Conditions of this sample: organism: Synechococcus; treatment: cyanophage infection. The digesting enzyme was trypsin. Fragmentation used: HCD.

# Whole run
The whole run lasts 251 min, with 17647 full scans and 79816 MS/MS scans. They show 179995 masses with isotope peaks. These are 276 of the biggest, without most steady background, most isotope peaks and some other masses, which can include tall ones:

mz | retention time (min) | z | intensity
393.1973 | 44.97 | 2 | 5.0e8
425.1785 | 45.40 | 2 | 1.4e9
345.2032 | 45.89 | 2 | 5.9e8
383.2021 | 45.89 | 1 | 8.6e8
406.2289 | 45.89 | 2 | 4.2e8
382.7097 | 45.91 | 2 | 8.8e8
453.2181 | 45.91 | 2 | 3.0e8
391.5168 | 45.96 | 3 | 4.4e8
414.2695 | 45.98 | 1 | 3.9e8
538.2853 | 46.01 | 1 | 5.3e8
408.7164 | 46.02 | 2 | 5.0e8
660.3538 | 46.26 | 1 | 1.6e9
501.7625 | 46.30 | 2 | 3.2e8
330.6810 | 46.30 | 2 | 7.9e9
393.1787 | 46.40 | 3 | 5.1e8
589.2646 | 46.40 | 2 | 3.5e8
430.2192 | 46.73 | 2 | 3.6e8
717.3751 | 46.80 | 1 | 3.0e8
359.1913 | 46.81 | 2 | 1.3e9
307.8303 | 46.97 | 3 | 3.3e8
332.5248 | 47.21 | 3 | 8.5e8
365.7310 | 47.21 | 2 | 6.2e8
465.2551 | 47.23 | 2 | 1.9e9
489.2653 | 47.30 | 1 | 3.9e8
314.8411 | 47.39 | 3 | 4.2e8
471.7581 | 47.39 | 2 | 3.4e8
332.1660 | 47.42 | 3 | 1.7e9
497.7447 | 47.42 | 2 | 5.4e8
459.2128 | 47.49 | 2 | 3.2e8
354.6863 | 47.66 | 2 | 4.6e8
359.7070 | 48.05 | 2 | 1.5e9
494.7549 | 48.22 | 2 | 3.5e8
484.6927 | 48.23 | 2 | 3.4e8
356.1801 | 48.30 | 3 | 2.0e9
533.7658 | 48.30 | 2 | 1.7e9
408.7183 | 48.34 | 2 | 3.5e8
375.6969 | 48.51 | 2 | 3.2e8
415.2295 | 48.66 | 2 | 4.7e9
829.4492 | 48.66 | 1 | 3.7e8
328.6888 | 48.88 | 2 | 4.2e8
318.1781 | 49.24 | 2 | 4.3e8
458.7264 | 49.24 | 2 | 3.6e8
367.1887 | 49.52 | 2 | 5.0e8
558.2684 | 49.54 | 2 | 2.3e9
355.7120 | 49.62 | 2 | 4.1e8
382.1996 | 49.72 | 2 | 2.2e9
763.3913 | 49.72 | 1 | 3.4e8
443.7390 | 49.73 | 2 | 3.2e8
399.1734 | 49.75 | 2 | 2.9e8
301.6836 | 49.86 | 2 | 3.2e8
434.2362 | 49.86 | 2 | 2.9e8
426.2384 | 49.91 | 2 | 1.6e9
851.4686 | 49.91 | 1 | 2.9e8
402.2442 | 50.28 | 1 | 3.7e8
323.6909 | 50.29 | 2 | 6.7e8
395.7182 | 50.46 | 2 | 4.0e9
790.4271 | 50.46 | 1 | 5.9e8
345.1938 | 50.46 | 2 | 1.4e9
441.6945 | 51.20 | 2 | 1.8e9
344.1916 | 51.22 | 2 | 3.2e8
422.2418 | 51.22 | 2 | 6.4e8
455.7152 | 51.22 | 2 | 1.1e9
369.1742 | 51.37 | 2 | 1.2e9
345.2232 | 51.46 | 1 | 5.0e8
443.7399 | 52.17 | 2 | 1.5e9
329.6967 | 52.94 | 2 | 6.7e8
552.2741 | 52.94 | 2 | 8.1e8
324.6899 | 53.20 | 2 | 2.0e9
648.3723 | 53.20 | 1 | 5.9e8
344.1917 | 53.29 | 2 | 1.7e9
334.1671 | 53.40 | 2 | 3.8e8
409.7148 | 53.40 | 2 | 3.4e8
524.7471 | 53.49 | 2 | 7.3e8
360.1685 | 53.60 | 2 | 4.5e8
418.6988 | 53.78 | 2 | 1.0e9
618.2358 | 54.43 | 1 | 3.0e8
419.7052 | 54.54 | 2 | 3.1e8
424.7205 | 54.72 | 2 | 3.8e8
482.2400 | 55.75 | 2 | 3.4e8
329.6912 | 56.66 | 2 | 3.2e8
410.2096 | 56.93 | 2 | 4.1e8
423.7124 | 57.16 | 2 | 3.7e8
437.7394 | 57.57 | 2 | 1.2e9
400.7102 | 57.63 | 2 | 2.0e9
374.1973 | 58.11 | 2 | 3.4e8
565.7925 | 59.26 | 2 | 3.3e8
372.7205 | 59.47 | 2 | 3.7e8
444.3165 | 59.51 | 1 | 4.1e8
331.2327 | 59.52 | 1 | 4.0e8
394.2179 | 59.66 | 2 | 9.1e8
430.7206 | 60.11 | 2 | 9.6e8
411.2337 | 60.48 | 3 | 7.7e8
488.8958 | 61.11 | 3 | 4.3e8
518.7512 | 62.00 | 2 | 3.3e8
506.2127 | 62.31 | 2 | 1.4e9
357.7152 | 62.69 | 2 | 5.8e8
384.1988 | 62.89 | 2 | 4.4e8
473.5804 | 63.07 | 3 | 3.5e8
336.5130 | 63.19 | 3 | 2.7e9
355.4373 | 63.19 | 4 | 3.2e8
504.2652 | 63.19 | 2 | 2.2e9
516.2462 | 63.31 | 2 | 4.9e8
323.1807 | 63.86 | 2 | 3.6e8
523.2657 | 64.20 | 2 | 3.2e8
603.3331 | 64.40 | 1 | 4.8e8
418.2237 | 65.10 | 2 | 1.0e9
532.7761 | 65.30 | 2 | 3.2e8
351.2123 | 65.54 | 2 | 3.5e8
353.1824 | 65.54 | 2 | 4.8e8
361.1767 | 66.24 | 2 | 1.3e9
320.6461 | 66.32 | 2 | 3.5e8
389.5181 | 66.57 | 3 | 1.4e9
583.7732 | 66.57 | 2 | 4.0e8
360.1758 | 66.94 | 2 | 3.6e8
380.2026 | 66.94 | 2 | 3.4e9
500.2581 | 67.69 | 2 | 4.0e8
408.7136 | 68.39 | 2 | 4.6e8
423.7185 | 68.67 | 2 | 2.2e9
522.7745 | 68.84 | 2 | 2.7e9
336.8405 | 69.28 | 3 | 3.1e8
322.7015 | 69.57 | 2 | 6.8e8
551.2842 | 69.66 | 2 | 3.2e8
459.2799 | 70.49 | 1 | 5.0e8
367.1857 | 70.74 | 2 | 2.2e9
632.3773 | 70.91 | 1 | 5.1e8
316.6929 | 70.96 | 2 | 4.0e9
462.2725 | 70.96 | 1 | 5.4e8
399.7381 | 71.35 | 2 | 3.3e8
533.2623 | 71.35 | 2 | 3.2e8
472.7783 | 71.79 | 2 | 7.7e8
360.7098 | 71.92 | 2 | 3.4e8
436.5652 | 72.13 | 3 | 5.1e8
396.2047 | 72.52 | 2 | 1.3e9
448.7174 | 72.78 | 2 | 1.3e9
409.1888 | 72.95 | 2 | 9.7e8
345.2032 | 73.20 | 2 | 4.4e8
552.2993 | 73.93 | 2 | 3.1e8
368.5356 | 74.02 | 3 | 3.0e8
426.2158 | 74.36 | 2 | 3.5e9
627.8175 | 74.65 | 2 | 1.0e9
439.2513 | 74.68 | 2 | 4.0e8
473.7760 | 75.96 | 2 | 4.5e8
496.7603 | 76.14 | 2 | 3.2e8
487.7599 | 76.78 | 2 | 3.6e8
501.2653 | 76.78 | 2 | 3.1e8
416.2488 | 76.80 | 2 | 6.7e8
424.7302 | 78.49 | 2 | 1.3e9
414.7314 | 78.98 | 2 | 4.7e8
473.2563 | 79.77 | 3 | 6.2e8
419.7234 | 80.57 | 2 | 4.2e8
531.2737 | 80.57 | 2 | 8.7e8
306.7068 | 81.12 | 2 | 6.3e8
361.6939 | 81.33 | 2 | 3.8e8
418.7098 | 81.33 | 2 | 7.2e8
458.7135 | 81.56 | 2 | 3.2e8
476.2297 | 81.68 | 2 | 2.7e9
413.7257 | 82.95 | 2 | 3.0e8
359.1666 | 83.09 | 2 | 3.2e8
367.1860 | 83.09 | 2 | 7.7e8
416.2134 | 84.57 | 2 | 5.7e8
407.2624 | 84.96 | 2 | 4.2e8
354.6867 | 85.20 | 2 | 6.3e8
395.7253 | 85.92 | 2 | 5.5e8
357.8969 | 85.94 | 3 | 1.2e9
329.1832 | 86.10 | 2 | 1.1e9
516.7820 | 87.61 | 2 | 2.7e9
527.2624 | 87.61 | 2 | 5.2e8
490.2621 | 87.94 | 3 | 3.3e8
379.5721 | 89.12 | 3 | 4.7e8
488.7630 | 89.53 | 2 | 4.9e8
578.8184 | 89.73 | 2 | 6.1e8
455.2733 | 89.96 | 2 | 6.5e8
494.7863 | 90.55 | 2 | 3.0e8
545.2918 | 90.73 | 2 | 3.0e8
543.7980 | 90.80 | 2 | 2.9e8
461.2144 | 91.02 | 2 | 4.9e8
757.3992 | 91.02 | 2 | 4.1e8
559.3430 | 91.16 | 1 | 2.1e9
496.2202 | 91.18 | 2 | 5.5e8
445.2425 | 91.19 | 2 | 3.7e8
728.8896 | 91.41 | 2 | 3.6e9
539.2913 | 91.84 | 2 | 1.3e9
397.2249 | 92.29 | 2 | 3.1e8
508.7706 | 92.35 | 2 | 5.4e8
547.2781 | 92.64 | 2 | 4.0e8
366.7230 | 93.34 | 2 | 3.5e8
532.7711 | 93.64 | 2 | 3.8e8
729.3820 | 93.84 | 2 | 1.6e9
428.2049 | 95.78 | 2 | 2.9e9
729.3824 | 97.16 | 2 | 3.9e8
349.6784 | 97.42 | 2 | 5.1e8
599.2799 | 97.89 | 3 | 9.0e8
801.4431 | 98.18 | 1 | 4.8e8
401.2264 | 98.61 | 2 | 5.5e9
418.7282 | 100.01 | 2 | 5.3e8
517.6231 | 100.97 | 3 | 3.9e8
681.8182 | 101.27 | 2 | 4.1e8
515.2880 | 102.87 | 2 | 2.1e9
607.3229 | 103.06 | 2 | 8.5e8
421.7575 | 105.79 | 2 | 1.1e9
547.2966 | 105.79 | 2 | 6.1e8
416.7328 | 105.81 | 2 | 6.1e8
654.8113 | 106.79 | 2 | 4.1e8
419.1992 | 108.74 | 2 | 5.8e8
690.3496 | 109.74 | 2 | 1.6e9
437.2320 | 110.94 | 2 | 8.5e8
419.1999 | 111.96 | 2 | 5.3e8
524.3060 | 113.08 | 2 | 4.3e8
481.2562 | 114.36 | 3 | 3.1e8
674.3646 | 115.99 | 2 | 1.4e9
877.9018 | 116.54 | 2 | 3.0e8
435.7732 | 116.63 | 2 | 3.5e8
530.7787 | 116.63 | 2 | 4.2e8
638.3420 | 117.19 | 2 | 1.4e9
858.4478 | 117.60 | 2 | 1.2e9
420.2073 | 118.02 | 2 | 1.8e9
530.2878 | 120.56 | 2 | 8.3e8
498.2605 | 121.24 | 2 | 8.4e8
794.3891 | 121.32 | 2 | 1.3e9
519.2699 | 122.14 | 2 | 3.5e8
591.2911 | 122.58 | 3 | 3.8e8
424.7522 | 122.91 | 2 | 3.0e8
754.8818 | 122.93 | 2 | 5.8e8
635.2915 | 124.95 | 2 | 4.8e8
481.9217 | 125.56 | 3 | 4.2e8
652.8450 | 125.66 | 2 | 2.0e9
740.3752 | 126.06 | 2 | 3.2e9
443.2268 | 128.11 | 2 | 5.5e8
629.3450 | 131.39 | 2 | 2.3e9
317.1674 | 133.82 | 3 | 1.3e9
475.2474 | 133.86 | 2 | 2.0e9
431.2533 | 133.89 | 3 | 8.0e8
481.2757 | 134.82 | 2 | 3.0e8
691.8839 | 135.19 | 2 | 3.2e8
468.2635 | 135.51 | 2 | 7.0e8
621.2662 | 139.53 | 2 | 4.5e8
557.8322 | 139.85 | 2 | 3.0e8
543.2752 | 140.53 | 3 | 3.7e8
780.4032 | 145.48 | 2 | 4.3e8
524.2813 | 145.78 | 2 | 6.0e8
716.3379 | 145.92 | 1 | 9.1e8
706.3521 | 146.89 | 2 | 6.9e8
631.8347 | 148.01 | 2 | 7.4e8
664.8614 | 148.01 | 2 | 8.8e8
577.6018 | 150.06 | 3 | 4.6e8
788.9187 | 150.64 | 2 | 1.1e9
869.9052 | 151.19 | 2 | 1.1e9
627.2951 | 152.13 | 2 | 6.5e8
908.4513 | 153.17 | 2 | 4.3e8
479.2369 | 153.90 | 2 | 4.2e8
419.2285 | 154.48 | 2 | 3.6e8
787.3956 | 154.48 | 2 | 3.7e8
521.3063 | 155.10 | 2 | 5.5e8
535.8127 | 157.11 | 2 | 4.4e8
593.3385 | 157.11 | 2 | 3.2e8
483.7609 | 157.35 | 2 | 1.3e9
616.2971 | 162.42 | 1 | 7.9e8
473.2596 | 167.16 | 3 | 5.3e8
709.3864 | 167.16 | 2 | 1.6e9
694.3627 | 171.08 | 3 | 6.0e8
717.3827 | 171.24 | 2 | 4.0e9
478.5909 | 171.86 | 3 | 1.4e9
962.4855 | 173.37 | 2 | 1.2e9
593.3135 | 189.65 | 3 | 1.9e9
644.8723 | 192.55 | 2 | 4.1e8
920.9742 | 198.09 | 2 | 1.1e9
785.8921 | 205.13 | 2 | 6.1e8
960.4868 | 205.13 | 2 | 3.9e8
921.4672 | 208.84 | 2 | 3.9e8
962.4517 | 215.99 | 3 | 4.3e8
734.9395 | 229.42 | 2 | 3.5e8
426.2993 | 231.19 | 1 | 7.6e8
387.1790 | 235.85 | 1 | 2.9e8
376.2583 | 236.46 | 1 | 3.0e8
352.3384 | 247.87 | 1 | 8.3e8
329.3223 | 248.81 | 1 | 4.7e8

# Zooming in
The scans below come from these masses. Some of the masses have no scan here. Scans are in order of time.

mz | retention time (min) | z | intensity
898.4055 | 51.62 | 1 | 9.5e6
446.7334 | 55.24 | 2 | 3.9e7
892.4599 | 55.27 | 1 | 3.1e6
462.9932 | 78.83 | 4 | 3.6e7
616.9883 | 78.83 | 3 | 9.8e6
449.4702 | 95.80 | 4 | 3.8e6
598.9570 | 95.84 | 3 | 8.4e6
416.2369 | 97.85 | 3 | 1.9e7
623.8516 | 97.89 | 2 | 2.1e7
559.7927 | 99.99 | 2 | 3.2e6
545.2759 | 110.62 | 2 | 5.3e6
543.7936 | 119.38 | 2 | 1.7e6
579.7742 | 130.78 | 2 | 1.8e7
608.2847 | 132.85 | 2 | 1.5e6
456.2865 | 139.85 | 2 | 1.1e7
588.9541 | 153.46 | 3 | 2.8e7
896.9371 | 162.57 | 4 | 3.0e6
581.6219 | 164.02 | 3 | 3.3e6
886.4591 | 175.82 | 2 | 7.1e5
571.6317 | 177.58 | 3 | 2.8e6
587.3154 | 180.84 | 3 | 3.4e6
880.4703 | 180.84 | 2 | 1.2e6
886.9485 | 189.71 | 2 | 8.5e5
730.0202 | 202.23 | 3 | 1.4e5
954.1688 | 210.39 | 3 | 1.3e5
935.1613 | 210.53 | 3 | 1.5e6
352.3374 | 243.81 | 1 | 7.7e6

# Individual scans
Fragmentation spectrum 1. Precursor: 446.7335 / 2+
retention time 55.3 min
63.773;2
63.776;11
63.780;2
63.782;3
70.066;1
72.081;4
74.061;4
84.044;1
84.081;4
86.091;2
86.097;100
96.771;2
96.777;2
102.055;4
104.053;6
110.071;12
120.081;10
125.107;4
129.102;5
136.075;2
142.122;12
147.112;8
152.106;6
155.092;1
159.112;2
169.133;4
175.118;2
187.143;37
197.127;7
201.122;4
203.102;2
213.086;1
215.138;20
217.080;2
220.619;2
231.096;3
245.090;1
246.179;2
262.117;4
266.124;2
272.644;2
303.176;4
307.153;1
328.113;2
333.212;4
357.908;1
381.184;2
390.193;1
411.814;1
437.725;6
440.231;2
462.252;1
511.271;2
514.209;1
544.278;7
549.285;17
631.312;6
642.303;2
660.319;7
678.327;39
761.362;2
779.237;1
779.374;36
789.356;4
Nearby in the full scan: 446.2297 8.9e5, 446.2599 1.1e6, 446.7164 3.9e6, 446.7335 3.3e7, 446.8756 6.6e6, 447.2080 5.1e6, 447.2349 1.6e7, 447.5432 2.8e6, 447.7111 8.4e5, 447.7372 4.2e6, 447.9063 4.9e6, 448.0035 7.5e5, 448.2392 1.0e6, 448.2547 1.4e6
Peak labels:
- 147.112: y1 +K
- 246.179: y2 +V
- 333.212: y3 +S
- 462.252: y4 +E
- 549.285: y5 +S
- 678.327: y6 +E
- 779.374: y7 +T
- 390.193: y7++
- 215.138: b2 +LT
- 129.102: y1-H2O
- 660.319: y6-H2O
- 761.362: y7-H2O
- 381.184: y7-H2O++
- 197.127: b2-H2O
- 187.143: a2
- 437.725: precursor-H2O++
- 203.102: int TE-CO
- 213.086: int TE-H2O
- 217.080: int ES
- 231.096: int TE
- 72.081: Imm-V
- 74.061: Imm-T
- 84.044: Imm-E-H2O
- 84.081: Imm-K-NH3
- 86.097: Imm-L/I
- 102.055: Imm-E
Leading candidate: LTESESVK
Estimated probability: 0.99

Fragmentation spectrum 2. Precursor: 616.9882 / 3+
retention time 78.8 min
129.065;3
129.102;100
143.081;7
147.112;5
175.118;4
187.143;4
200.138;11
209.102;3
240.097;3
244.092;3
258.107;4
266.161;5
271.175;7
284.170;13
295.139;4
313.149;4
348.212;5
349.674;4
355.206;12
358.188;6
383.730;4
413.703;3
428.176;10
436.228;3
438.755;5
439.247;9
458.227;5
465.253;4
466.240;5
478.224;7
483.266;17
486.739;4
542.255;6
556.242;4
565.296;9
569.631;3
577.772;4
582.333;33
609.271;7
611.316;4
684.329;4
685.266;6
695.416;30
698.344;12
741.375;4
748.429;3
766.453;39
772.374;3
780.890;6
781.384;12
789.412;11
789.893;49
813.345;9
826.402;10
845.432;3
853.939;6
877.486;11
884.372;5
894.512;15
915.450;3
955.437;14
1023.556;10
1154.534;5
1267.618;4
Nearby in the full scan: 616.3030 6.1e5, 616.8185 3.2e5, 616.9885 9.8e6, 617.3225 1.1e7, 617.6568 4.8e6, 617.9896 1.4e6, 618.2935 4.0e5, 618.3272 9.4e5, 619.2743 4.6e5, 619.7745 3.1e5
Peak labels:
- 147.112: y1 +K
- 284.170: y2 +H
- 355.206: y3 +A
- 483.266: y4 +Q
- 582.333: y5 +V
- 695.416: y6 +L
- 348.212: y6++
- 766.453: y7 +A
- 383.730: y7++
- 894.512: y8 +Q
- 1023.556: y9 +E
- 789.893: y14++
- 853.939: y15++ +K
- 569.631: y15+++
- 143.081: b2 +AA
- 271.175: b3 +K
- 698.344: b7
- 349.674: b7++
- 826.402: b8 +Q
- 413.703: b8++
- 955.437: b9 +E
- 478.224: b9++
- 542.255: b10++ +Q
- 1154.534: b11 +A
- 577.772: b11++
- 1267.618: b12 +L
- 129.102: y1-H2O
- 266.161: y2-H2O
- 465.253: y4-H2O
- 466.240: y4-NH3
- 877.486: y8-NH3
- 439.247: y8-NH3++
- 780.890: y14-H2O++
- 781.384: y14-NH3++
- 845.432: y15-NH3++
- 611.316: precursor-NH3+++
- 200.138: int AK
- 209.102: int AH
- 240.097: int QE-H2O
- 244.092: int QD
- 258.107: int QE
- 295.139: int PSQ-H2O
- 313.149: int PSQ
- 428.176: int PSQD
- 436.228: int VQAH
Leading candidate: AAKPSQDQEQALVQAHK
Estimated probability: 0.99

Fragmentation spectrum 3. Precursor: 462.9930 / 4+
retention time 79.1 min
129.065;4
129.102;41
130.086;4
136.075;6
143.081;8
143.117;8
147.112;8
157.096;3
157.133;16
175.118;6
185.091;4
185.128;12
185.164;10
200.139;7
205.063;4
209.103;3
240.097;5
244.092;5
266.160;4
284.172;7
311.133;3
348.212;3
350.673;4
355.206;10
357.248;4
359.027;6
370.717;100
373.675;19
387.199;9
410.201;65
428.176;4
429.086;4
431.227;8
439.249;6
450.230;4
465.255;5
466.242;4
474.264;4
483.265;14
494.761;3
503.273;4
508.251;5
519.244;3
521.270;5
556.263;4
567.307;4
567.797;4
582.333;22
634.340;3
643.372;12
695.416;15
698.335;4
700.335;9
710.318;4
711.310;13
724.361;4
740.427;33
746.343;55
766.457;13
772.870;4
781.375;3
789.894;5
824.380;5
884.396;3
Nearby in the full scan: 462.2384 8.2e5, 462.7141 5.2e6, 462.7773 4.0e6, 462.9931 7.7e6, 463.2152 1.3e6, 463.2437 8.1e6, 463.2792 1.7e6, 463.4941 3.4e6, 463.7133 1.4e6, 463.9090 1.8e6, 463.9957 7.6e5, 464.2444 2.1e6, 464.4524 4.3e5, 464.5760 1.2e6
The same neutral mass as scan 2, in a different charge state and at about the same time. Recurring here: that scan's y2, y3, y4, y5, y6, y6++, y7 and y14++.
Peak labels:
- 147.112: y1 +K
- 284.172: y2 +H
- 355.206: y3 +A
- 483.265: y4 +Q
- 582.333: y5 +V
- 695.416: y6 +L
- 348.212: y6++
- 766.457: y7 +A
- 789.894: y14++
- 143.081: b2 +AA
- 129.102: y1-H2O
- 130.086: y1-NH3
- 266.160: y2-H2O
- 465.255: y4-H2O
- 466.242: y4-NH3
- 439.249: y8-NH3++
- 503.273: y9-H2O++
- 567.307: y10-H2O++
- 567.797: y10-NH3++
- 781.375: y14-NH3++
- 428.176: int PSQD
Leading candidate: AAKPSQDQEQALVQAHK
Estimated probability: 0.99

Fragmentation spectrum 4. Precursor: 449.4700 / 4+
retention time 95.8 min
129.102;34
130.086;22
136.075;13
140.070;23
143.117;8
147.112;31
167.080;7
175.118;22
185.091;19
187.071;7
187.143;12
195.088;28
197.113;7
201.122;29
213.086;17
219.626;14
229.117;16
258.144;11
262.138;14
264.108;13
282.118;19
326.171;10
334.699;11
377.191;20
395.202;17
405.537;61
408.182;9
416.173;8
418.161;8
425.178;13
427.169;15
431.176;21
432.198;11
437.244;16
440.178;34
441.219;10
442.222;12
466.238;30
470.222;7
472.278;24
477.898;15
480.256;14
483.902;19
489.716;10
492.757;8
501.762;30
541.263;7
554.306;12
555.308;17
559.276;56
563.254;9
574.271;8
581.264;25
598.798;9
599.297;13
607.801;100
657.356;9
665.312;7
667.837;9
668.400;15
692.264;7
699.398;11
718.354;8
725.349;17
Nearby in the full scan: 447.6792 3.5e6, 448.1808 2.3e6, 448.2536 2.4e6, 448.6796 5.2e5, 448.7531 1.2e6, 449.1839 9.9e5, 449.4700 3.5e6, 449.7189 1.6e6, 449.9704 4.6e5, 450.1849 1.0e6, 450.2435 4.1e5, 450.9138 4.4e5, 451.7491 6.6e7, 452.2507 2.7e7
Peak labels:
- 147.112: y1 +K
- 437.244: y7++
- 501.762: y8++ +E
- 559.276: y9++ +D
- 607.801: y10++ +P
- 405.537: y10+++
- 665.312: y11++ +D
- 195.088: b2 +GH
- 282.118: b3 +S
- 395.202: b4 +L
- 466.238: b5 +A
- 581.264: b6 +D
- 129.102: y1-H2O
- 130.086: y1-NH3
- 258.144: y2-H2O
- 492.757: y8-H2O++
- 598.798: y10-H2O++
- 264.108: b3-H2O
- 377.191: b4-H2O
- 563.254: b6-H2O
- 185.091: int DP-CO
- 187.071: int AD
- 201.122: int SL
- 213.086: int DP
- 599.297: y10-H2O++ isotope
Leading candidate: GHSLADPDELRAEQEK
Estimated probability: 0.99

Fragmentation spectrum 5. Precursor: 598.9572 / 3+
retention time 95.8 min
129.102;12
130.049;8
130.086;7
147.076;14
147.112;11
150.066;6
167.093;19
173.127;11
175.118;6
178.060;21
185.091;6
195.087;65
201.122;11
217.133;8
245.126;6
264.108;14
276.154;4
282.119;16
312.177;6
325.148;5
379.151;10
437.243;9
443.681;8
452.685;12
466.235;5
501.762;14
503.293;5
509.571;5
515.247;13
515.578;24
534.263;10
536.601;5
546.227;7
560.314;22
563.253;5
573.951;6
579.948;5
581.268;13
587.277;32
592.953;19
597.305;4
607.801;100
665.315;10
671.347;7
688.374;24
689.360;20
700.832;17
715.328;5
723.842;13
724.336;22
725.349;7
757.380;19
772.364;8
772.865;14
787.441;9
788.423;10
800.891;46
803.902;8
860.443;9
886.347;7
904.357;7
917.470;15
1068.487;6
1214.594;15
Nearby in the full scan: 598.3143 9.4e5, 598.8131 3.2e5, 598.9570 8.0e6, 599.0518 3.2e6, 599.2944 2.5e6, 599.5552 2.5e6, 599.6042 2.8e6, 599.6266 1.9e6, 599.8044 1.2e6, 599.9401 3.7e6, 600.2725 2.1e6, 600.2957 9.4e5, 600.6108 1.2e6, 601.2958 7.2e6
The same neutral mass as scan 4, in a different charge state and at about the same time. Recurring here: scan 4's b3, b5, b6, y1, y7++, y8++, y10++ and y11++.
Peak labels:
- 147.112: y1 +K
- 276.154: y2 +E
- 437.243: y7++
- 501.762: y8++ +E
- 1214.594: y10 +PD
- 607.801: y10++
- 665.315: y11++ +D
- 700.832: y12++ +A
- 757.380: y13++ +L
- 800.891: y14++ +S
- 534.263: y14+++
- 579.948: y15+++ +H
- 195.087: b2 +GH
- 282.119: b3 +S
- 466.235: b5 +LA
- 581.268: b6 +D
- 129.102: y1-H2O
- 130.086: y1-NH3
- 515.247: y4-H2O
- 264.108: b3-H2O
- 563.253: b6-H2O
- 167.093: a2
- 592.953: precursor-H2O+++
- 173.127: int SL-CO
- 201.122: int SL
Leading candidate: GHSLADPDELRAEQEK
Estimated probability: 0.99

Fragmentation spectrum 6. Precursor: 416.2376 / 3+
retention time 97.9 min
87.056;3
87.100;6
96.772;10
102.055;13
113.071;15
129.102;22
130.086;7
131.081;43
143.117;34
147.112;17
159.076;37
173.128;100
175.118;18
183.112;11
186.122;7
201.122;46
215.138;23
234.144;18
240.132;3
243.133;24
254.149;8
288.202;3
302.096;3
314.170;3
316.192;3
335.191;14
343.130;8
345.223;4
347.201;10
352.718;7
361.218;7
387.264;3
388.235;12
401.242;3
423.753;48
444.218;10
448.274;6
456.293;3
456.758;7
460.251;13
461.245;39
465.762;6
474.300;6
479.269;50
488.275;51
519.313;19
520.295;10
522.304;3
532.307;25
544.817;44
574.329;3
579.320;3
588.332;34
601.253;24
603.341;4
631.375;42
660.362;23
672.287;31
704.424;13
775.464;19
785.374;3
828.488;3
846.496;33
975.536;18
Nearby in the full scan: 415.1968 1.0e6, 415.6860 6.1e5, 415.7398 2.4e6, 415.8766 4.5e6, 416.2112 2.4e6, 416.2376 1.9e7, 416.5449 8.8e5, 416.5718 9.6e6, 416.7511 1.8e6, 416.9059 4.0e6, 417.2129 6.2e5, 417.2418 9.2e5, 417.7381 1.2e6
Peak labels:
- 147.112: y1 +K
- 234.144: y2 +S
- 335.191: y3 +T
- 448.274: y4 +L
- 519.313: y5 +A
- 704.424: y6 +K[Carbamidomethyl]
- 352.718: y6++
- 775.464: y7 +A
- 388.235: y7++
- 846.496: y8 +A
- 423.753: y8++
- 975.536: y9 +E
- 488.275: y9++
- 544.817: y10++ +L
- 588.332: y11++ +S
- 159.076: b2 +AS
- 456.758: b9++
- 129.102: y1-H2O
- 130.086: y1-NH3
- 828.488: y8-H2O
- 479.269: y9-H2O++
- 579.320: y11-H2O++
- 254.149: b3-H2O
- 131.081: a2
- 173.128: int SL-CO
- 183.112: int SL-H2O
- 201.122: int SL
- 215.138: int LT
- 243.133: int LE
- 314.170: int LEA
- 102.055: Imm-E
Leading candidate: ASLEAAK[Carbamidomethyl]ALTSK
Estimated probability: 0.90

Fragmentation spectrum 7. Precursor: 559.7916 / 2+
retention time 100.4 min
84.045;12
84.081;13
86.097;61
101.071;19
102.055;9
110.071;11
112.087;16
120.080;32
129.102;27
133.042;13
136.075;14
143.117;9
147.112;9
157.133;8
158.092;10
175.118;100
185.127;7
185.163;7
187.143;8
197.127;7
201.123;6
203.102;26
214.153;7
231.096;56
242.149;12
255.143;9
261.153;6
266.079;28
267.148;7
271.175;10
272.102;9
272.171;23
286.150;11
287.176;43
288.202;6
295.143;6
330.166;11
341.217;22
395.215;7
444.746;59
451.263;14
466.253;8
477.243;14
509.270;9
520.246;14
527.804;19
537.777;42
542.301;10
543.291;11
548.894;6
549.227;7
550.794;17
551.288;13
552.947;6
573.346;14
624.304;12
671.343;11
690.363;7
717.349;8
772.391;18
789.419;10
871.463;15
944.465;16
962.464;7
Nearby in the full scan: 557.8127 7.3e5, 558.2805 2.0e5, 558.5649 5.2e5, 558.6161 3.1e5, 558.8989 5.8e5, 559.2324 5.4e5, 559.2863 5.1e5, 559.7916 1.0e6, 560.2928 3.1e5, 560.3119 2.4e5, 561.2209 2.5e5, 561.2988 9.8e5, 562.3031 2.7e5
Peak labels:
- 175.118: y1 +R
- 573.346: y4 +ELR
- 287.176: y4++
- 789.419: y6 +TD
- 395.215: y6++
- 444.746: y7++ +V
- 509.270: y8++ +E
- 231.096: b2 +TE
- 330.166: b3 +V
- 944.465: b8
- 158.092: y1-NH3
- 671.343: y5-NH3
- 772.391: y6-NH3
- 871.463: y7-NH3
- 203.102: a2
- 201.123: int VT
- 84.045: Imm-E-H2O
- 86.097: Imm-L/I
- 102.055: Imm-E
- 112.087: Imm-R-NH3
Leading candidate: TEVTDELRR
Estimated probability: 0.95

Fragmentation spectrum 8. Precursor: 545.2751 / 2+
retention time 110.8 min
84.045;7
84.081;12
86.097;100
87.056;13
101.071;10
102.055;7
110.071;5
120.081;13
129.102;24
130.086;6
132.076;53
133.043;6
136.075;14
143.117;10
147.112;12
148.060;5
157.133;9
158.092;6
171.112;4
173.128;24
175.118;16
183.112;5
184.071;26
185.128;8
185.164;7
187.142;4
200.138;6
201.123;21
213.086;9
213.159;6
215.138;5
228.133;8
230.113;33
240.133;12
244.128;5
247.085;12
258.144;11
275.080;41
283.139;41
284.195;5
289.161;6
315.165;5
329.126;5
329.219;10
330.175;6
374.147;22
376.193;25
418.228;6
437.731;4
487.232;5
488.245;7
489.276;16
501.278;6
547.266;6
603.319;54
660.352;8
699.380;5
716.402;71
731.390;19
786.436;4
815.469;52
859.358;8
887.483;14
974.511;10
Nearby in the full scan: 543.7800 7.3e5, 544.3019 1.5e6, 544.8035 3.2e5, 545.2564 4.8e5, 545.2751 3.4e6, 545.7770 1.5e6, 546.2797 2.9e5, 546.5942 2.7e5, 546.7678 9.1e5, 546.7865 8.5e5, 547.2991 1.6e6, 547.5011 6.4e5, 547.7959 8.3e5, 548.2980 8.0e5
Peak labels:
- 175.118: y1 +R
- 289.161: y3 +GG
- 376.193: y4 +S
- 489.276: y5 +I
- 603.319: y6 +N
- 716.402: y7 +I
- 815.469: y8 +V
- 275.080: b2 +[Carbamidomethyl]-GC[Carbamidomethyl]
- 374.147: b3 +V
- 487.232: b4 +I
- 158.092: y1-NH3
- 699.380: y7-NH3
- 87.056: a1
- 247.085: a2
- 173.128: int IS-CO
- 183.112: int IS-H2O
- 185.164: int VI-CO
- 200.138: int IN-CO
- 201.123: int IS
- 213.159: int VI
- 228.133: int IN
- 240.133: int ISG-H2O
- 258.144: int ISG
- 315.165: int NIS
- 86.097: Imm-L/I
- 133.043: Imm-C(cam)
Leading candidate: [Carbamidomethyl]-GC[Carbamidomethyl]VINISGGR
Estimated probability: 0.90

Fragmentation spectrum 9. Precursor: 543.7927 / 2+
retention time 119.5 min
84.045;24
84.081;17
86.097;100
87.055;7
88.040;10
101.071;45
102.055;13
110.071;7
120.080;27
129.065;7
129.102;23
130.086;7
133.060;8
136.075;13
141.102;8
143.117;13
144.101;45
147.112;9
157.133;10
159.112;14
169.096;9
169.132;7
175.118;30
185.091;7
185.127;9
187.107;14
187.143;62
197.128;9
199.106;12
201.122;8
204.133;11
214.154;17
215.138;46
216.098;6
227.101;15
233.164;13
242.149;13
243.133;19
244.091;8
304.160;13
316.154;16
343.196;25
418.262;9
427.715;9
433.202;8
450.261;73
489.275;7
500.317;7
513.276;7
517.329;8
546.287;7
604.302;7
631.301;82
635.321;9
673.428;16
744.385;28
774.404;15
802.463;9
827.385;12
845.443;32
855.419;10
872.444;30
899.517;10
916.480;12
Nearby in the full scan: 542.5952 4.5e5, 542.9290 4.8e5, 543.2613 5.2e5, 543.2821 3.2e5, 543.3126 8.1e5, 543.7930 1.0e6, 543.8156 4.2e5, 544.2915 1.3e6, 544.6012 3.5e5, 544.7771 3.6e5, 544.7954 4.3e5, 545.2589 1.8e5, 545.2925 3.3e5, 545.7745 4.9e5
Peak labels:
- 175.118: y1 +R
- 304.160: y2 +E
- 433.202: y3 +E
- 631.301: y5 +PT
- 316.154: y5++
- 744.385: y6 +L
- 872.444: y7 +Q
- 215.138: b2 +TL
- 343.196: b3 +Q
- 855.419: y7-NH3
- 197.128: b2-H2O
- 187.143: a2
- 84.045: Imm-E-H2O
- 86.097: Imm-L/I
- 101.071: Imm-Q
- 102.055: Imm-E
Leading candidate: TLQLPTEER
Estimated probability: 0.99

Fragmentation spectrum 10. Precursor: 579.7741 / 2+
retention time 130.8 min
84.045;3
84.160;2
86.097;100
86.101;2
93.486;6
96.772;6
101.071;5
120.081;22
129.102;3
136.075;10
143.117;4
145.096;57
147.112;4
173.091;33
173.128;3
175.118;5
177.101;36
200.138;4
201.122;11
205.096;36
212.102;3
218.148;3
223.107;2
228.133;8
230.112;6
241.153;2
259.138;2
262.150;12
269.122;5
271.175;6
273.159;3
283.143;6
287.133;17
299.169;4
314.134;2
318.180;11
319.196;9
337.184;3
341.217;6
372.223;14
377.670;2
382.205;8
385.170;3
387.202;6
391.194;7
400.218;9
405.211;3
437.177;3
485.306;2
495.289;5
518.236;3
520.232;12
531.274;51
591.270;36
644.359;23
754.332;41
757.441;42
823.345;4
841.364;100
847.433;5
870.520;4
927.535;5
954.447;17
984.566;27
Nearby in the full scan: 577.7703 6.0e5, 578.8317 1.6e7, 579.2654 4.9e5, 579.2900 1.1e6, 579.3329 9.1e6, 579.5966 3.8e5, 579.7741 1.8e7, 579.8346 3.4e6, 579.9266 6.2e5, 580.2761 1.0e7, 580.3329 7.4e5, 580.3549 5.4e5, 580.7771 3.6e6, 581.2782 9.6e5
Peak labels:
- 175.118: y1 +R
- 262.150: y2 +S
- 391.194: y3 +E
- 520.232: y4 +E
- 591.270: y5 +A
- 754.332: y6 +Y
- 377.670: y6++
- 841.364: y7 +S
- 954.447: y8 +I
- 205.096: b2 +GF
- 318.180: b3 +I
- 405.211: b4 +S
- 287.133: y5-H2O++
- 823.345: y7-H2O
- 387.202: b4-H2O
- 177.101: a2
- 173.128: int IS-CO
- 201.122: int IS
- 84.045: Imm-E-H2O
- 86.097: Imm-L/I
- 120.081: Imm-F
- 136.075: Imm-Y
Leading candidate: GFISYAEESR
Estimated probability: 0.99

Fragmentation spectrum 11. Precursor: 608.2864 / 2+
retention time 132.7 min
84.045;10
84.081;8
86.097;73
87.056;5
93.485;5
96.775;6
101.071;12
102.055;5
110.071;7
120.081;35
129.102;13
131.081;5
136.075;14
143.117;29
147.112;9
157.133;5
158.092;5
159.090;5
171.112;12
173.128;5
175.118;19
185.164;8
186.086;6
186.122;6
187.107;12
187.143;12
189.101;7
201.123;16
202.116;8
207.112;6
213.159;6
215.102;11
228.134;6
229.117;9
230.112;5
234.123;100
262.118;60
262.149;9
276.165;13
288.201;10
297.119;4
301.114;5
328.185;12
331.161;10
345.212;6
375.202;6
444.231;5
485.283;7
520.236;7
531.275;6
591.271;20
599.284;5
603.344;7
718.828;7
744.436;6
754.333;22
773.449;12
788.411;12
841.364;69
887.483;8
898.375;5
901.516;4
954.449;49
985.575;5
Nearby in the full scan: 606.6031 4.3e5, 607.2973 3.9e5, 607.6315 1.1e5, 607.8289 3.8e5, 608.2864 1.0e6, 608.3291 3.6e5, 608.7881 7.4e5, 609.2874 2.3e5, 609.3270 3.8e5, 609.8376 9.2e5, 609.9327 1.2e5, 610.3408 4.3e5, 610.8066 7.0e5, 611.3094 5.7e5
Compared with scan 10, this peptide measures about 57.02 Da heavier. Recurring here: that scan's y1, y2, y4, y5, y6, y7 and y8. Moved by the same mass: scan 10's b2 to 262.118, b3 to 375.202.
Peak labels:
- 175.118: y1 +R
- 262.149: y2 +S
- 520.236: y4 +EE
- 591.271: y5 +A
- 754.333: y6 +Y
- 841.364: y7 +S
- 954.449: y8 +I
- 262.118: b2 +[Carbamidomethyl]-GF
- 375.202: b3 +I
- 158.092: y1-NH3
- 87.056: a1
- 234.123: a2
- 599.284: precursor-H2O++
- 173.128: int IS-CO
- 201.123: int IS
- 84.045: Imm-E-H2O
- 86.097: Imm-L/I
- 102.055: Imm-E
- 120.081: Imm-F
- 136.075: Imm-Y
Leading candidate: [Carbamidomethyl]-GFISYAEESR
Estimated probability: 0.65
Other possibilities: another sequence or form (confidence 0.35)

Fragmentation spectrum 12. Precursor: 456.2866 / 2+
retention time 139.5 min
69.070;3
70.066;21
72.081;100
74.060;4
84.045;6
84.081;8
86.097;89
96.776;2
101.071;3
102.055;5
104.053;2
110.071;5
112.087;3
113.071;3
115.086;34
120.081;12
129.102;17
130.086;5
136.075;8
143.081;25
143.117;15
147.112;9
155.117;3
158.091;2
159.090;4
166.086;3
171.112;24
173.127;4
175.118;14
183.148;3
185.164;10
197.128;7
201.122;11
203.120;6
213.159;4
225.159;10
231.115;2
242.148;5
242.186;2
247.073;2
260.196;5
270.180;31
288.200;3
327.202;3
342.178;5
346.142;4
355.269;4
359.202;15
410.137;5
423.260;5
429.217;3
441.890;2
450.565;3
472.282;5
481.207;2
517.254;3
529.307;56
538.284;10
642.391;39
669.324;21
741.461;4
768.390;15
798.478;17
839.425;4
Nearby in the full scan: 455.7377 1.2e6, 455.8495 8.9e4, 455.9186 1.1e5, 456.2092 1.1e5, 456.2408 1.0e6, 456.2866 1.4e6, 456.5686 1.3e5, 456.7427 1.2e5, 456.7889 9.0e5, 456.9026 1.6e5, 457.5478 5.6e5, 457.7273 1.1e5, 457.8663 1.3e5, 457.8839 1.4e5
Peak labels:
- 175.118: y1 +R
- 359.202: y3 +PS
- 472.282: y4 +L
- 529.307: y5 +G
- 642.391: y6 +I
- 741.461: y7 +V
- 798.478: y8 +G
- 171.112: b2 +IG
- 270.180: b3 +V
- 158.091: y1-NH3
- 342.178: y3-NH3
- 143.117: a2
- 242.186: a3
- 185.164: int VI-CO
- 213.159: int VI
- 327.202: int GVIG
- 70.066: Imm-P
- 72.081: Imm-V
- 86.097: Imm-L/I
- 112.087: Imm-R-NH3
Leading candidate: IGVIGLPSR
Estimated probability: 0.99

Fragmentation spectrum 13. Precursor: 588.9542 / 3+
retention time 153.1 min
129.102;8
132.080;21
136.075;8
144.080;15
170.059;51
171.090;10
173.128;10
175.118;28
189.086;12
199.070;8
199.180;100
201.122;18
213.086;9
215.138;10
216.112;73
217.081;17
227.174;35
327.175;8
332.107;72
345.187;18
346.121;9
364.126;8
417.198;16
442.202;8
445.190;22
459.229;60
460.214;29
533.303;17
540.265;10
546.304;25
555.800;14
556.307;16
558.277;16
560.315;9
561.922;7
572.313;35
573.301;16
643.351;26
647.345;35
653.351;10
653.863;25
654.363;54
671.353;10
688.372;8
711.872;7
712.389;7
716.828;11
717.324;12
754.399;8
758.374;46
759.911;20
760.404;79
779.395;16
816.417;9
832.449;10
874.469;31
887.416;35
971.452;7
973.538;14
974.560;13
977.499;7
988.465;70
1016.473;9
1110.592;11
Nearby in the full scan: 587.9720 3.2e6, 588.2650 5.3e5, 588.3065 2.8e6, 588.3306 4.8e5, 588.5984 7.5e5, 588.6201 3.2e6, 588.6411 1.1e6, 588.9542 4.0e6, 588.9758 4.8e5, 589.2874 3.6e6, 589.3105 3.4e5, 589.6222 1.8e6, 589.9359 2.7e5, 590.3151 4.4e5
Peak labels: nothing assigned
Leading candidate: unidentified

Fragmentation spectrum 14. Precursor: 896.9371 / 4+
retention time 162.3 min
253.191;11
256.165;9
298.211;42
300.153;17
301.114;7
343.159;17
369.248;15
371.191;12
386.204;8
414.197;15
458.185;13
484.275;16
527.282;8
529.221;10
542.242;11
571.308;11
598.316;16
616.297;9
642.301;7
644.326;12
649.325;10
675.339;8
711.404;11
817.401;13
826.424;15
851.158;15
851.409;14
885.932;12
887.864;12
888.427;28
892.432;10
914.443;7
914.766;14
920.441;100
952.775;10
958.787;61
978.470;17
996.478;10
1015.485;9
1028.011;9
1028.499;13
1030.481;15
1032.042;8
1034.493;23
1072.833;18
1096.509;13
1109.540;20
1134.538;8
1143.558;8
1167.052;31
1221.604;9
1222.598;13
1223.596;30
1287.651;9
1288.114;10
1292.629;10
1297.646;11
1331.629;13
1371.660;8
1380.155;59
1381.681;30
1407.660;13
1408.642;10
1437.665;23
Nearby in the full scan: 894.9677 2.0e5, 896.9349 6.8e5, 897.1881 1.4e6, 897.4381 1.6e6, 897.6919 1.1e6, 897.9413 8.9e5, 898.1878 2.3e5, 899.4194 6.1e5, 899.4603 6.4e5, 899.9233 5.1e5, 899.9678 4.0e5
Peak labels:
- 1287.651: y12
- 644.326: y12++
- 817.401: y16++
- 885.932: y17++ +H
- 978.470: y19++ +NA
- 1028.011: y20++ +V
- 1109.540: y21++ +Y
- 1167.052: y22++ +D
- 1223.596: y23++ +I
- 1288.114: y24++ +E
- 1331.629: y25++ +S
- 1380.155: y26++ +P
- 920.441: y26+++
- 1437.665: y27++ +D
- 958.787: y27+++
- 996.478: y28+++ +I
- 1015.485: y29+++ +G
- 1034.493: y30+++ +G
- 1072.833: y31+++ +D
- 1096.509: y32+++ +A
- 298.211: b3 +LAL
- 369.248: b4 +A
- 484.275: b5 +D
- 598.316: b7 +GG
- 711.404: b8 +I
- 826.424: b9 +D
- 1371.660: y13-NH3
- 892.432: precursor-H2O++++
- 256.165: int ALA
- 300.153: int LAD
- 301.114: int AND
- 343.159: int DGGI
- 371.191: int ALAD
- 542.242: int PSEID
Leading candidate: LALADGGIDPSEIDYVNAHGTSTPANDKNETSAIK
Estimated probability: 0.99

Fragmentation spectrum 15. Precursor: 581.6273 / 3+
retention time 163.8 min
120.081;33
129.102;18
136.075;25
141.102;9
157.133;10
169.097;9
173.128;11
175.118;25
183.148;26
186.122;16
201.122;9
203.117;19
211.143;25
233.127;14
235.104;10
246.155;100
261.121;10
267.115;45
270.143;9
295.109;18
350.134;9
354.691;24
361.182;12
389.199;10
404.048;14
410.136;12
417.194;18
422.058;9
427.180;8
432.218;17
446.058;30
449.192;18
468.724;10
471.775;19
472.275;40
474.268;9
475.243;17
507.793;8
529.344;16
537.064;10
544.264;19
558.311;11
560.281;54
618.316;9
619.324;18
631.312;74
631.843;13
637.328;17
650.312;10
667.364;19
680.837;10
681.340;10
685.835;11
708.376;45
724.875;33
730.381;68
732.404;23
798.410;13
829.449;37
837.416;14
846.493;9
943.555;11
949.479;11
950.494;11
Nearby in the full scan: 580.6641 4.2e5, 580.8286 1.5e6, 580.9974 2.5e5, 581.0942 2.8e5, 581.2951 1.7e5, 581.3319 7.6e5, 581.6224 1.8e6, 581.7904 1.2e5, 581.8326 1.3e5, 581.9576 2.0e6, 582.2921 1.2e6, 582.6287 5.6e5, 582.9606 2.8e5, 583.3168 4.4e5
Peak labels: nothing assigned
Leading candidate: unknown

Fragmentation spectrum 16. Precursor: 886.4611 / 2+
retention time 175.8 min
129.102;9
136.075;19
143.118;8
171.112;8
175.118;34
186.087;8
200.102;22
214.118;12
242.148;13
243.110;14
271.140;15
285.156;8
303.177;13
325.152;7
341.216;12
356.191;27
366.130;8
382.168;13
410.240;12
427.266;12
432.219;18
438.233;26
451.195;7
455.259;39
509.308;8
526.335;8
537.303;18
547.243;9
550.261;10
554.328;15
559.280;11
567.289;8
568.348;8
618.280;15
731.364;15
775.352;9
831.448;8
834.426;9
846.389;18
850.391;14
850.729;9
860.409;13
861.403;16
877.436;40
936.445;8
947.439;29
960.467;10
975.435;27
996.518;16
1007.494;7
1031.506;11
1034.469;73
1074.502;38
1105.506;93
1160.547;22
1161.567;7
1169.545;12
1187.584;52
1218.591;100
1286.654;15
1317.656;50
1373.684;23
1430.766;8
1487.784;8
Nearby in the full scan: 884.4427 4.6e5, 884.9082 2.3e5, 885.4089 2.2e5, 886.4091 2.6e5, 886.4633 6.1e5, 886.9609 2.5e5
Peak labels:
- 175.118: y1 +R
- 303.177: y3 +GA
- 432.219: y4 +E
- 547.243: y5 +D
- 618.280: y6 +A
- 731.364: y7 +L
- 860.409: y8 +E
- 947.439: y9 +S
- 1034.469: y10 +S
- 1105.506: y11 +A
- 1218.591: y12 +L
- 1317.656: y13 +V
- 214.118: b2 +VN
- 285.156: b3 +A
- 455.259: b5 +GL
- 554.328: b6 +V
- 325.152: b4-NH3
- 438.233: b5-NH3
- 537.303: b6-NH3
- 427.266: a5
- 526.335: a6
- 143.118: int GL-CO
- 171.112: int GL
- 186.087: int NA
- 242.148: int AGL
- 243.110: int NAG
- 341.216: int AGLV
- 356.191: int NAGL
Leading candidate: VNAGLVLASSELADEGAR
Estimated probability: 0.99
Probable second peptide in the scan: QAAQSVIVEAEQEVDR (2+, m/z 886.44): b2 200.102, b3 271.140, y6 775.352, y7 846.389, y8 975.435, y9 1074.502, y10 1187.584, y11 1286.654, y12 1373.684

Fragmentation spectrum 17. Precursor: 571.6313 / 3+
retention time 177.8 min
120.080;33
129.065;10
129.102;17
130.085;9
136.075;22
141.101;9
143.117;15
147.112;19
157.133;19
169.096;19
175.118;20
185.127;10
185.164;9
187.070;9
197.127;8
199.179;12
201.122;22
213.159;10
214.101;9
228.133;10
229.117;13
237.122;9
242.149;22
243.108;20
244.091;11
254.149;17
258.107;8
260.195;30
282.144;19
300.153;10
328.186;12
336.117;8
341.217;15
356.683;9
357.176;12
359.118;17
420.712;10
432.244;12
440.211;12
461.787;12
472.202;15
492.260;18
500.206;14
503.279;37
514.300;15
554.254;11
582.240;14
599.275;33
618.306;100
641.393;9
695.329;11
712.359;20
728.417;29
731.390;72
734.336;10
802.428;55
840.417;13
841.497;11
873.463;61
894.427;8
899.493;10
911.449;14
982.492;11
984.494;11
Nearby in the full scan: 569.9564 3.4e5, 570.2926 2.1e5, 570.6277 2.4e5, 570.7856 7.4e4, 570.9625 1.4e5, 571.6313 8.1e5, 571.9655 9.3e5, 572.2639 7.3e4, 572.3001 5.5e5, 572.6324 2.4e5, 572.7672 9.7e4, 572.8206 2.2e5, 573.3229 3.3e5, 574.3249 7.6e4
Peak labels: nothing assigned
Leading candidate: no reliable match

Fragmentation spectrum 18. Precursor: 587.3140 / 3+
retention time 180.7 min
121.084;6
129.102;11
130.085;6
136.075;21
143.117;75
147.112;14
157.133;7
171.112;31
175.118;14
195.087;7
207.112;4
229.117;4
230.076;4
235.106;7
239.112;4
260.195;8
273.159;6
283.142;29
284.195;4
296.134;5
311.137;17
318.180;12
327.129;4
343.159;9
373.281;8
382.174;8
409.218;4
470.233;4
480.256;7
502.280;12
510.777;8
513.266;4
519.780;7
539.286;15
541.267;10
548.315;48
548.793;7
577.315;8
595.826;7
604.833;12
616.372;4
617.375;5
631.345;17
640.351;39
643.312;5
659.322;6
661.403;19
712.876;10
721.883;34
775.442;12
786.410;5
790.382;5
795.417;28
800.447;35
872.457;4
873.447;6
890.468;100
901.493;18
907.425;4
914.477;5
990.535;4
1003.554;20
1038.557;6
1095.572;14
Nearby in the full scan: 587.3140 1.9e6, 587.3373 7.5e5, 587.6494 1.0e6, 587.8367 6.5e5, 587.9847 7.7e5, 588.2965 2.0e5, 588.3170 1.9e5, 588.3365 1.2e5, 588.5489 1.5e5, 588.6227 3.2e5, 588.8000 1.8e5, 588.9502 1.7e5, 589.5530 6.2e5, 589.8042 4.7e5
Peak labels:
- 147.112: y1 +K
- 260.195: y2 +L
- 373.281: y3 +L
- 800.447: y7
- 901.493: y8 +T
- 1038.557: y9 +H
- 519.780: y9++
- 1095.572: y10 +G
- 604.833: y11++ +I
- 640.351: y12++ +A
- 721.883: y13++ +Y
- 795.417: y14++ +F
- 171.112: b2 +GL
- 318.180: b3 +F
- 129.102: y1-H2O
- 130.085: y1-NH3
- 510.777: y9-H2O++
- 539.286: y10-H2O++
- 595.826: y11-H2O++
- 631.345: y12-H2O++
- 712.876: y13-H2O++
- 786.410: y14-H2O++
- 143.117: a2
- 195.087: int GH
- 207.112: int YA-CO
- 229.117: int DL
- 235.106: int YA
- 239.112: int HT
- 283.142: int FY-CO
- 296.134: int GHT
- 311.137: int FY
- 382.174: int FYA
- 409.218: int IGHT
- 136.075: Imm-Y
Leading candidate: GLFYAIGHTPNTDLLK
Estimated probability: 0.99

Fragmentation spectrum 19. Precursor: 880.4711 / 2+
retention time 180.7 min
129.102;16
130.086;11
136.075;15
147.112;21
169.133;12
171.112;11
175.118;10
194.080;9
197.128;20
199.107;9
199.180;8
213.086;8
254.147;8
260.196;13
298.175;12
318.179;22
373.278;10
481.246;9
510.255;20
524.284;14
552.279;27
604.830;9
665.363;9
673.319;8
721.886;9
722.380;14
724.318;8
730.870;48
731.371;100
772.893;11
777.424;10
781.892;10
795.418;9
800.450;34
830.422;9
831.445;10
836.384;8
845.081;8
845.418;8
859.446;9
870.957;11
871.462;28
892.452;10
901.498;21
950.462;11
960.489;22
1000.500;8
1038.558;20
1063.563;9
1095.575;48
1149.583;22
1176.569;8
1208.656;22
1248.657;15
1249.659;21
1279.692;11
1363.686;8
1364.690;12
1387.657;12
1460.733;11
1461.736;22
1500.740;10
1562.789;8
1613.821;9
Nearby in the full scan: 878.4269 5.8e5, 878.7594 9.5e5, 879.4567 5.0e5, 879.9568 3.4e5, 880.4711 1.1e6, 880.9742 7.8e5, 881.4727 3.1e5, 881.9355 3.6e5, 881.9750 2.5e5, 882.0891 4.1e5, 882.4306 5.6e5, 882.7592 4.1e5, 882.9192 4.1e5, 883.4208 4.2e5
The same neutral mass as scan 18, at another charge and at about the same time. Recurring here: scan 18's y3, y7, y8, y9, y10, y11++, y13++ and y14++.
Peak labels:
- 147.112: y1 +K
- 260.196: y2 +L
- 373.278: y3 +L
- 800.450: y7
- 901.498: y8 +T
- 1038.558: y9 +H
- 1095.575: y10 +G
- 1208.656: y11 +I
- 604.830: y11++
- 1279.692: y12 +A
- 721.886: y13++ +Y
- 795.418: y14++ +F
- 171.112: b2 +GL
- 318.179: b3 +F
- 481.246: b4 +Y
- 552.279: b5 +A
- 665.363: b6 +I
- 722.380: b7 +G
- 859.446: b8 +H
- 960.489: b9 +T
- 1387.657: b13
- 1500.740: b14 +L
- 1613.821: b15 +L
- 129.102: y1-H2O
- 130.086: y1-NH3
- 524.284: a5
- 831.445: a8
- 871.462: precursor-H2O++
- 199.107: int TP
- 136.075: Imm-Y
Leading candidate: GLFYAIGHTPNTDLLK
Estimated probability: 0.99
Probable second peptide in the scan: VPTPNVSAVDLTFGPSR (2+, m/z 878.96): y1 175.118, b2 197.128, b3 298.175, y7 777.424, y8 892.452, y11 1149.583, y12 1248.657

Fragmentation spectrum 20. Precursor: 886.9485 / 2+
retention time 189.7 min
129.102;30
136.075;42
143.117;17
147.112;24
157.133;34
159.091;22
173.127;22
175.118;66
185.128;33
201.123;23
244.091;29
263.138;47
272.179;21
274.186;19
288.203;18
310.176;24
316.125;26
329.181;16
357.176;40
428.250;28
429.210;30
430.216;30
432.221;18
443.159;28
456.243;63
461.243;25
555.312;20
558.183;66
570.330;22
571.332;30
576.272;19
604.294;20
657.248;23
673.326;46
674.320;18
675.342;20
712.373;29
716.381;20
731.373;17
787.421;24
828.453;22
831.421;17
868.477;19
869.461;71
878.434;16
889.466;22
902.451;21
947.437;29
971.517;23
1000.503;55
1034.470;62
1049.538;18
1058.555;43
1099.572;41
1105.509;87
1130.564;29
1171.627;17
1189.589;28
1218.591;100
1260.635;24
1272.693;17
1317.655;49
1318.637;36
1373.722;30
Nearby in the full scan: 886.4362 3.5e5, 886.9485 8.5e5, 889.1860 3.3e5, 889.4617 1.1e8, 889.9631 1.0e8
Relative to scan 16, this peptide measures about 0.97 Da heavier. Shared peaks include scan 16's y1, y4, y7, y9, y10, y11, y12 and y13. Moved by the same mass: scan 16's b5 to 456.243, b6 to 555.312.
Peak labels:
- 175.118: y1 +R
- 432.221: y4 +EGA
- 731.373: y7 +LAD
- 947.437: y9 +SE
- 1034.470: y10 +S
- 1105.509: y11 +A
- 1218.591: y12 +L
- 1317.655: y13 +V
- 456.243: b5
- 555.312: b6 +V
- 428.250: a5
- 878.434: precursor-NH3++
- 244.091: int N[Deamidated]AG
- 357.176: int N[Deamidated]AGL
Leading candidate: VN[Deamidated]AGLVLASSELADEGAR
Estimated probability: 0.85
Other possibilities: another sequence or form (confidence 0.15)

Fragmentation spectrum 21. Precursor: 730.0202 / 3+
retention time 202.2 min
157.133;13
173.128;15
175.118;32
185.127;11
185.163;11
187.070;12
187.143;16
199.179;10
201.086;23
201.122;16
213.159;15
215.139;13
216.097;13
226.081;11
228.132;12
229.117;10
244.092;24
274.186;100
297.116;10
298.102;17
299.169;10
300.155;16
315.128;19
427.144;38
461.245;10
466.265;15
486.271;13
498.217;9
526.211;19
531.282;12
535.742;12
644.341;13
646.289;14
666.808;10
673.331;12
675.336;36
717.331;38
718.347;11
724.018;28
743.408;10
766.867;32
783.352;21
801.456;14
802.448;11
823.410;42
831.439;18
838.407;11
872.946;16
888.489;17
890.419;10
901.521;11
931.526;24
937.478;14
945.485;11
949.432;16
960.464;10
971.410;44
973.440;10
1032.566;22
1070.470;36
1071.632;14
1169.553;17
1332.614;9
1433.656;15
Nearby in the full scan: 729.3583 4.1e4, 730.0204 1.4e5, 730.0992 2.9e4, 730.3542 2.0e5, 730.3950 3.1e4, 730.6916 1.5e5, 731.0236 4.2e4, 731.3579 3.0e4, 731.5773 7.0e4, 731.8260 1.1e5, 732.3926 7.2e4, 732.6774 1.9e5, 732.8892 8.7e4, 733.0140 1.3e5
Peak labels:
- 175.118: y1 +R
- 274.186: y2 +V
- 486.271: y4 +PD
- 646.289: y5 +C[Carbamidomethyl]
- 783.352: y6 +H
- 971.410: y8 +GM
- 1070.470: y9 +V
- 535.742: y9++
- 1169.553: y10 +V
- 1332.614: y11 +Y
- 666.808: y11++
- 1433.656: y12 +T
- 717.331: y12++
- 766.867: y13++ +V
- 823.410: y14++ +L
- 872.946: y15++ +V
- 937.478: y16++ +E
- 244.092: b2 +QD
- 315.128: b3 +A
- 226.081: b2-H2O
- 297.116: b3-H2O
- 298.102: b3-NH3
- 427.144: b4-NH3
- 526.211: b5-NH3
- 949.432: b17-NH3++
- 216.097: a2
- 724.018: precursor-H2O+++
- 173.128: int VT-CO
- 185.163: int VL-CO
- 187.070: int DA
- 201.086: int AE
- 201.122: int VT
- 213.159: int VL
- 229.117: int EV
- 300.155: int AEV
Leading candidate: QDAEVLVTYVVGMHC[Carbamidomethyl]PDVR
Estimated probability: 0.99
Probable second peptide in the scan: M[Oxidation]ALQALVGEQVTPSM[Oxidation]LNLLK (3+, m/z 730.07): b6 644.341, b7 743.408, y8 931.526, y9 1032.566

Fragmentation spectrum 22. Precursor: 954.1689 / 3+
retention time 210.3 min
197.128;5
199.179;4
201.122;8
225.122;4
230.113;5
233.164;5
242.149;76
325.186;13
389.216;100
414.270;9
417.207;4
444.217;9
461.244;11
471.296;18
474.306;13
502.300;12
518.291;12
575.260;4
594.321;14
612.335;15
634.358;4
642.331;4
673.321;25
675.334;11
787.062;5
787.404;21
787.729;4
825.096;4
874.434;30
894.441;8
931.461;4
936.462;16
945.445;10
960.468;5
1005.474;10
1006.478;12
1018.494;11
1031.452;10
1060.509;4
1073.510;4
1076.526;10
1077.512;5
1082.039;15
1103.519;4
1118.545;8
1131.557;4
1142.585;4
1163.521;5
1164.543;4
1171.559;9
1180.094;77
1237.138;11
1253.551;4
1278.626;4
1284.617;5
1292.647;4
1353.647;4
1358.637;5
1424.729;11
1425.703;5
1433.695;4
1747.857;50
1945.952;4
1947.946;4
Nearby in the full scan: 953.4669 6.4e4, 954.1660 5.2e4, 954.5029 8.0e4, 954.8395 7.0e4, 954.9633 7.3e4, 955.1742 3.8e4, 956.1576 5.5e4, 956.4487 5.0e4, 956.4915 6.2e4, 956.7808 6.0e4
Peak labels: nothing assigned
Leading candidate: unassigned

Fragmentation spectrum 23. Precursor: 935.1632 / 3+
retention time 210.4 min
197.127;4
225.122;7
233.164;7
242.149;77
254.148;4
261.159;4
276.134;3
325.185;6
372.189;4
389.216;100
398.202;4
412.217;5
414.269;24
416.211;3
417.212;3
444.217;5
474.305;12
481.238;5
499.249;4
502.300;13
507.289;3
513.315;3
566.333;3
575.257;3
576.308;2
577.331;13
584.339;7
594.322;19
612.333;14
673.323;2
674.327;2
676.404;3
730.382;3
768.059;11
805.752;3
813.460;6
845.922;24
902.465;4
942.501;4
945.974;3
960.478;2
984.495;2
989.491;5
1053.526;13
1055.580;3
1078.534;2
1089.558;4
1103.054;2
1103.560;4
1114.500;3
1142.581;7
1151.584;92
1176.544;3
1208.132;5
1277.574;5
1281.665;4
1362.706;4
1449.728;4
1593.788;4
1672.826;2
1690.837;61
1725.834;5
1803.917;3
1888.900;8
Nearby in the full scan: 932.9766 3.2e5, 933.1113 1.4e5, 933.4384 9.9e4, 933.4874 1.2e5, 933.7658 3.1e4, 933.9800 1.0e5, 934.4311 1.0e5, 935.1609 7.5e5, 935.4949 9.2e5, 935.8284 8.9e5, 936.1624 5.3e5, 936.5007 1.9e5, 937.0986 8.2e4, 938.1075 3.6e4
Peak labels:
- 414.269: y4
- 577.331: y5 +Y
- 676.404: y6 +V
- 813.460: y7 +H
- 942.501: y8 +E
- 1055.580: y9 +L
- 1362.706: y12 +GSY
- 1449.728: y13 +S
- 1593.788: y15 +GS
- 1690.837: y16 +P
- 845.922: y16++
- 1803.917: y17 +L
- 902.465: y17++
- 945.974: y18++ +S
- 989.491: y19++ +S
- 1053.526: y21++ +GA
- 1103.054: y22++ +V
- 1151.584: y23++ +P
- 1208.132: y24++ +I
- 805.752: y24+++
- 1281.665: y25++ +F
- 242.149: b2 +LQ
- 389.216: b3 +F
- 502.300: b4 +I
- 1672.826: y16-H2O
- 1142.581: y23-H2O++
- 225.122: b2-NH3
- 372.189: b3-NH3
- 474.305: a4
- 197.127: int PV
- 233.164: int FI-CO
- 254.148: int PVG
- 261.159: int FI
- 276.134: int QF
- 325.185: int PVGA
- 412.217: int PVGAS
- 417.212: int VYPG
- 499.249: int PVGASS
- 1103.560: y22++ isotope
Leading candidate: LQFIPVGASSLPGSSGSYLEHVYPGIK
Estimated probability: 0.99

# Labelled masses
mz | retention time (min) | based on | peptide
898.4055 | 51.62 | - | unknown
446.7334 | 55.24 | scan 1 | LTESESVK
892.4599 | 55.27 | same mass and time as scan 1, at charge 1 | LTESESVK
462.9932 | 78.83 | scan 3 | AAKPSQDQEQALVQAHK
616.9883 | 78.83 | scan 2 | AAKPSQDQEQALVQAHK
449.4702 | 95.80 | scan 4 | GHSLADPDELRAEQEK
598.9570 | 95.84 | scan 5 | GHSLADPDELRAEQEK
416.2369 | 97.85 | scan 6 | ASLEAAK[Carbamidomethyl]ALTSK
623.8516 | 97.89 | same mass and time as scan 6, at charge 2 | ASLEAAK[Carbamidomethyl]ALTSK
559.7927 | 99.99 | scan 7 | TEVTDELRR
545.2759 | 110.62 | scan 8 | [Carbamidomethyl]-GC[Carbamidomethyl]VINISGGR
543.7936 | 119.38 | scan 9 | TLQLPTEER
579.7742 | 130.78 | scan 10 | GFISYAEESR
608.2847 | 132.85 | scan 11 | [Carbamidomethyl]-GFISYAEESR (uncertain)
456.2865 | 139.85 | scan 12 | IGVIGLPSR
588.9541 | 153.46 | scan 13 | unknown
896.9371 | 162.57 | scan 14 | LALADGGIDPSEIDYVNAHGTSTPANDKNETSAIK
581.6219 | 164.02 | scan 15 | unknown
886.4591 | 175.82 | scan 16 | VNAGLVLASSELADEGAR
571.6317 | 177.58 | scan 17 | unknown
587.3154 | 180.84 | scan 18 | GLFYAIGHTPNTDLLK
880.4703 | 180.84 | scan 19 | GLFYAIGHTPNTDLLK
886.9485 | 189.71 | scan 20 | VN[Deamidated]AGLVLASSELADEGAR
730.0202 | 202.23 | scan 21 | QDAEVLVTYVVGMHC[Carbamidomethyl]PDVR
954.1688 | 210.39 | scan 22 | unknown
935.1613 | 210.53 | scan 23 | LQFIPVGASSLPGSSGSYLEHVYPGIK
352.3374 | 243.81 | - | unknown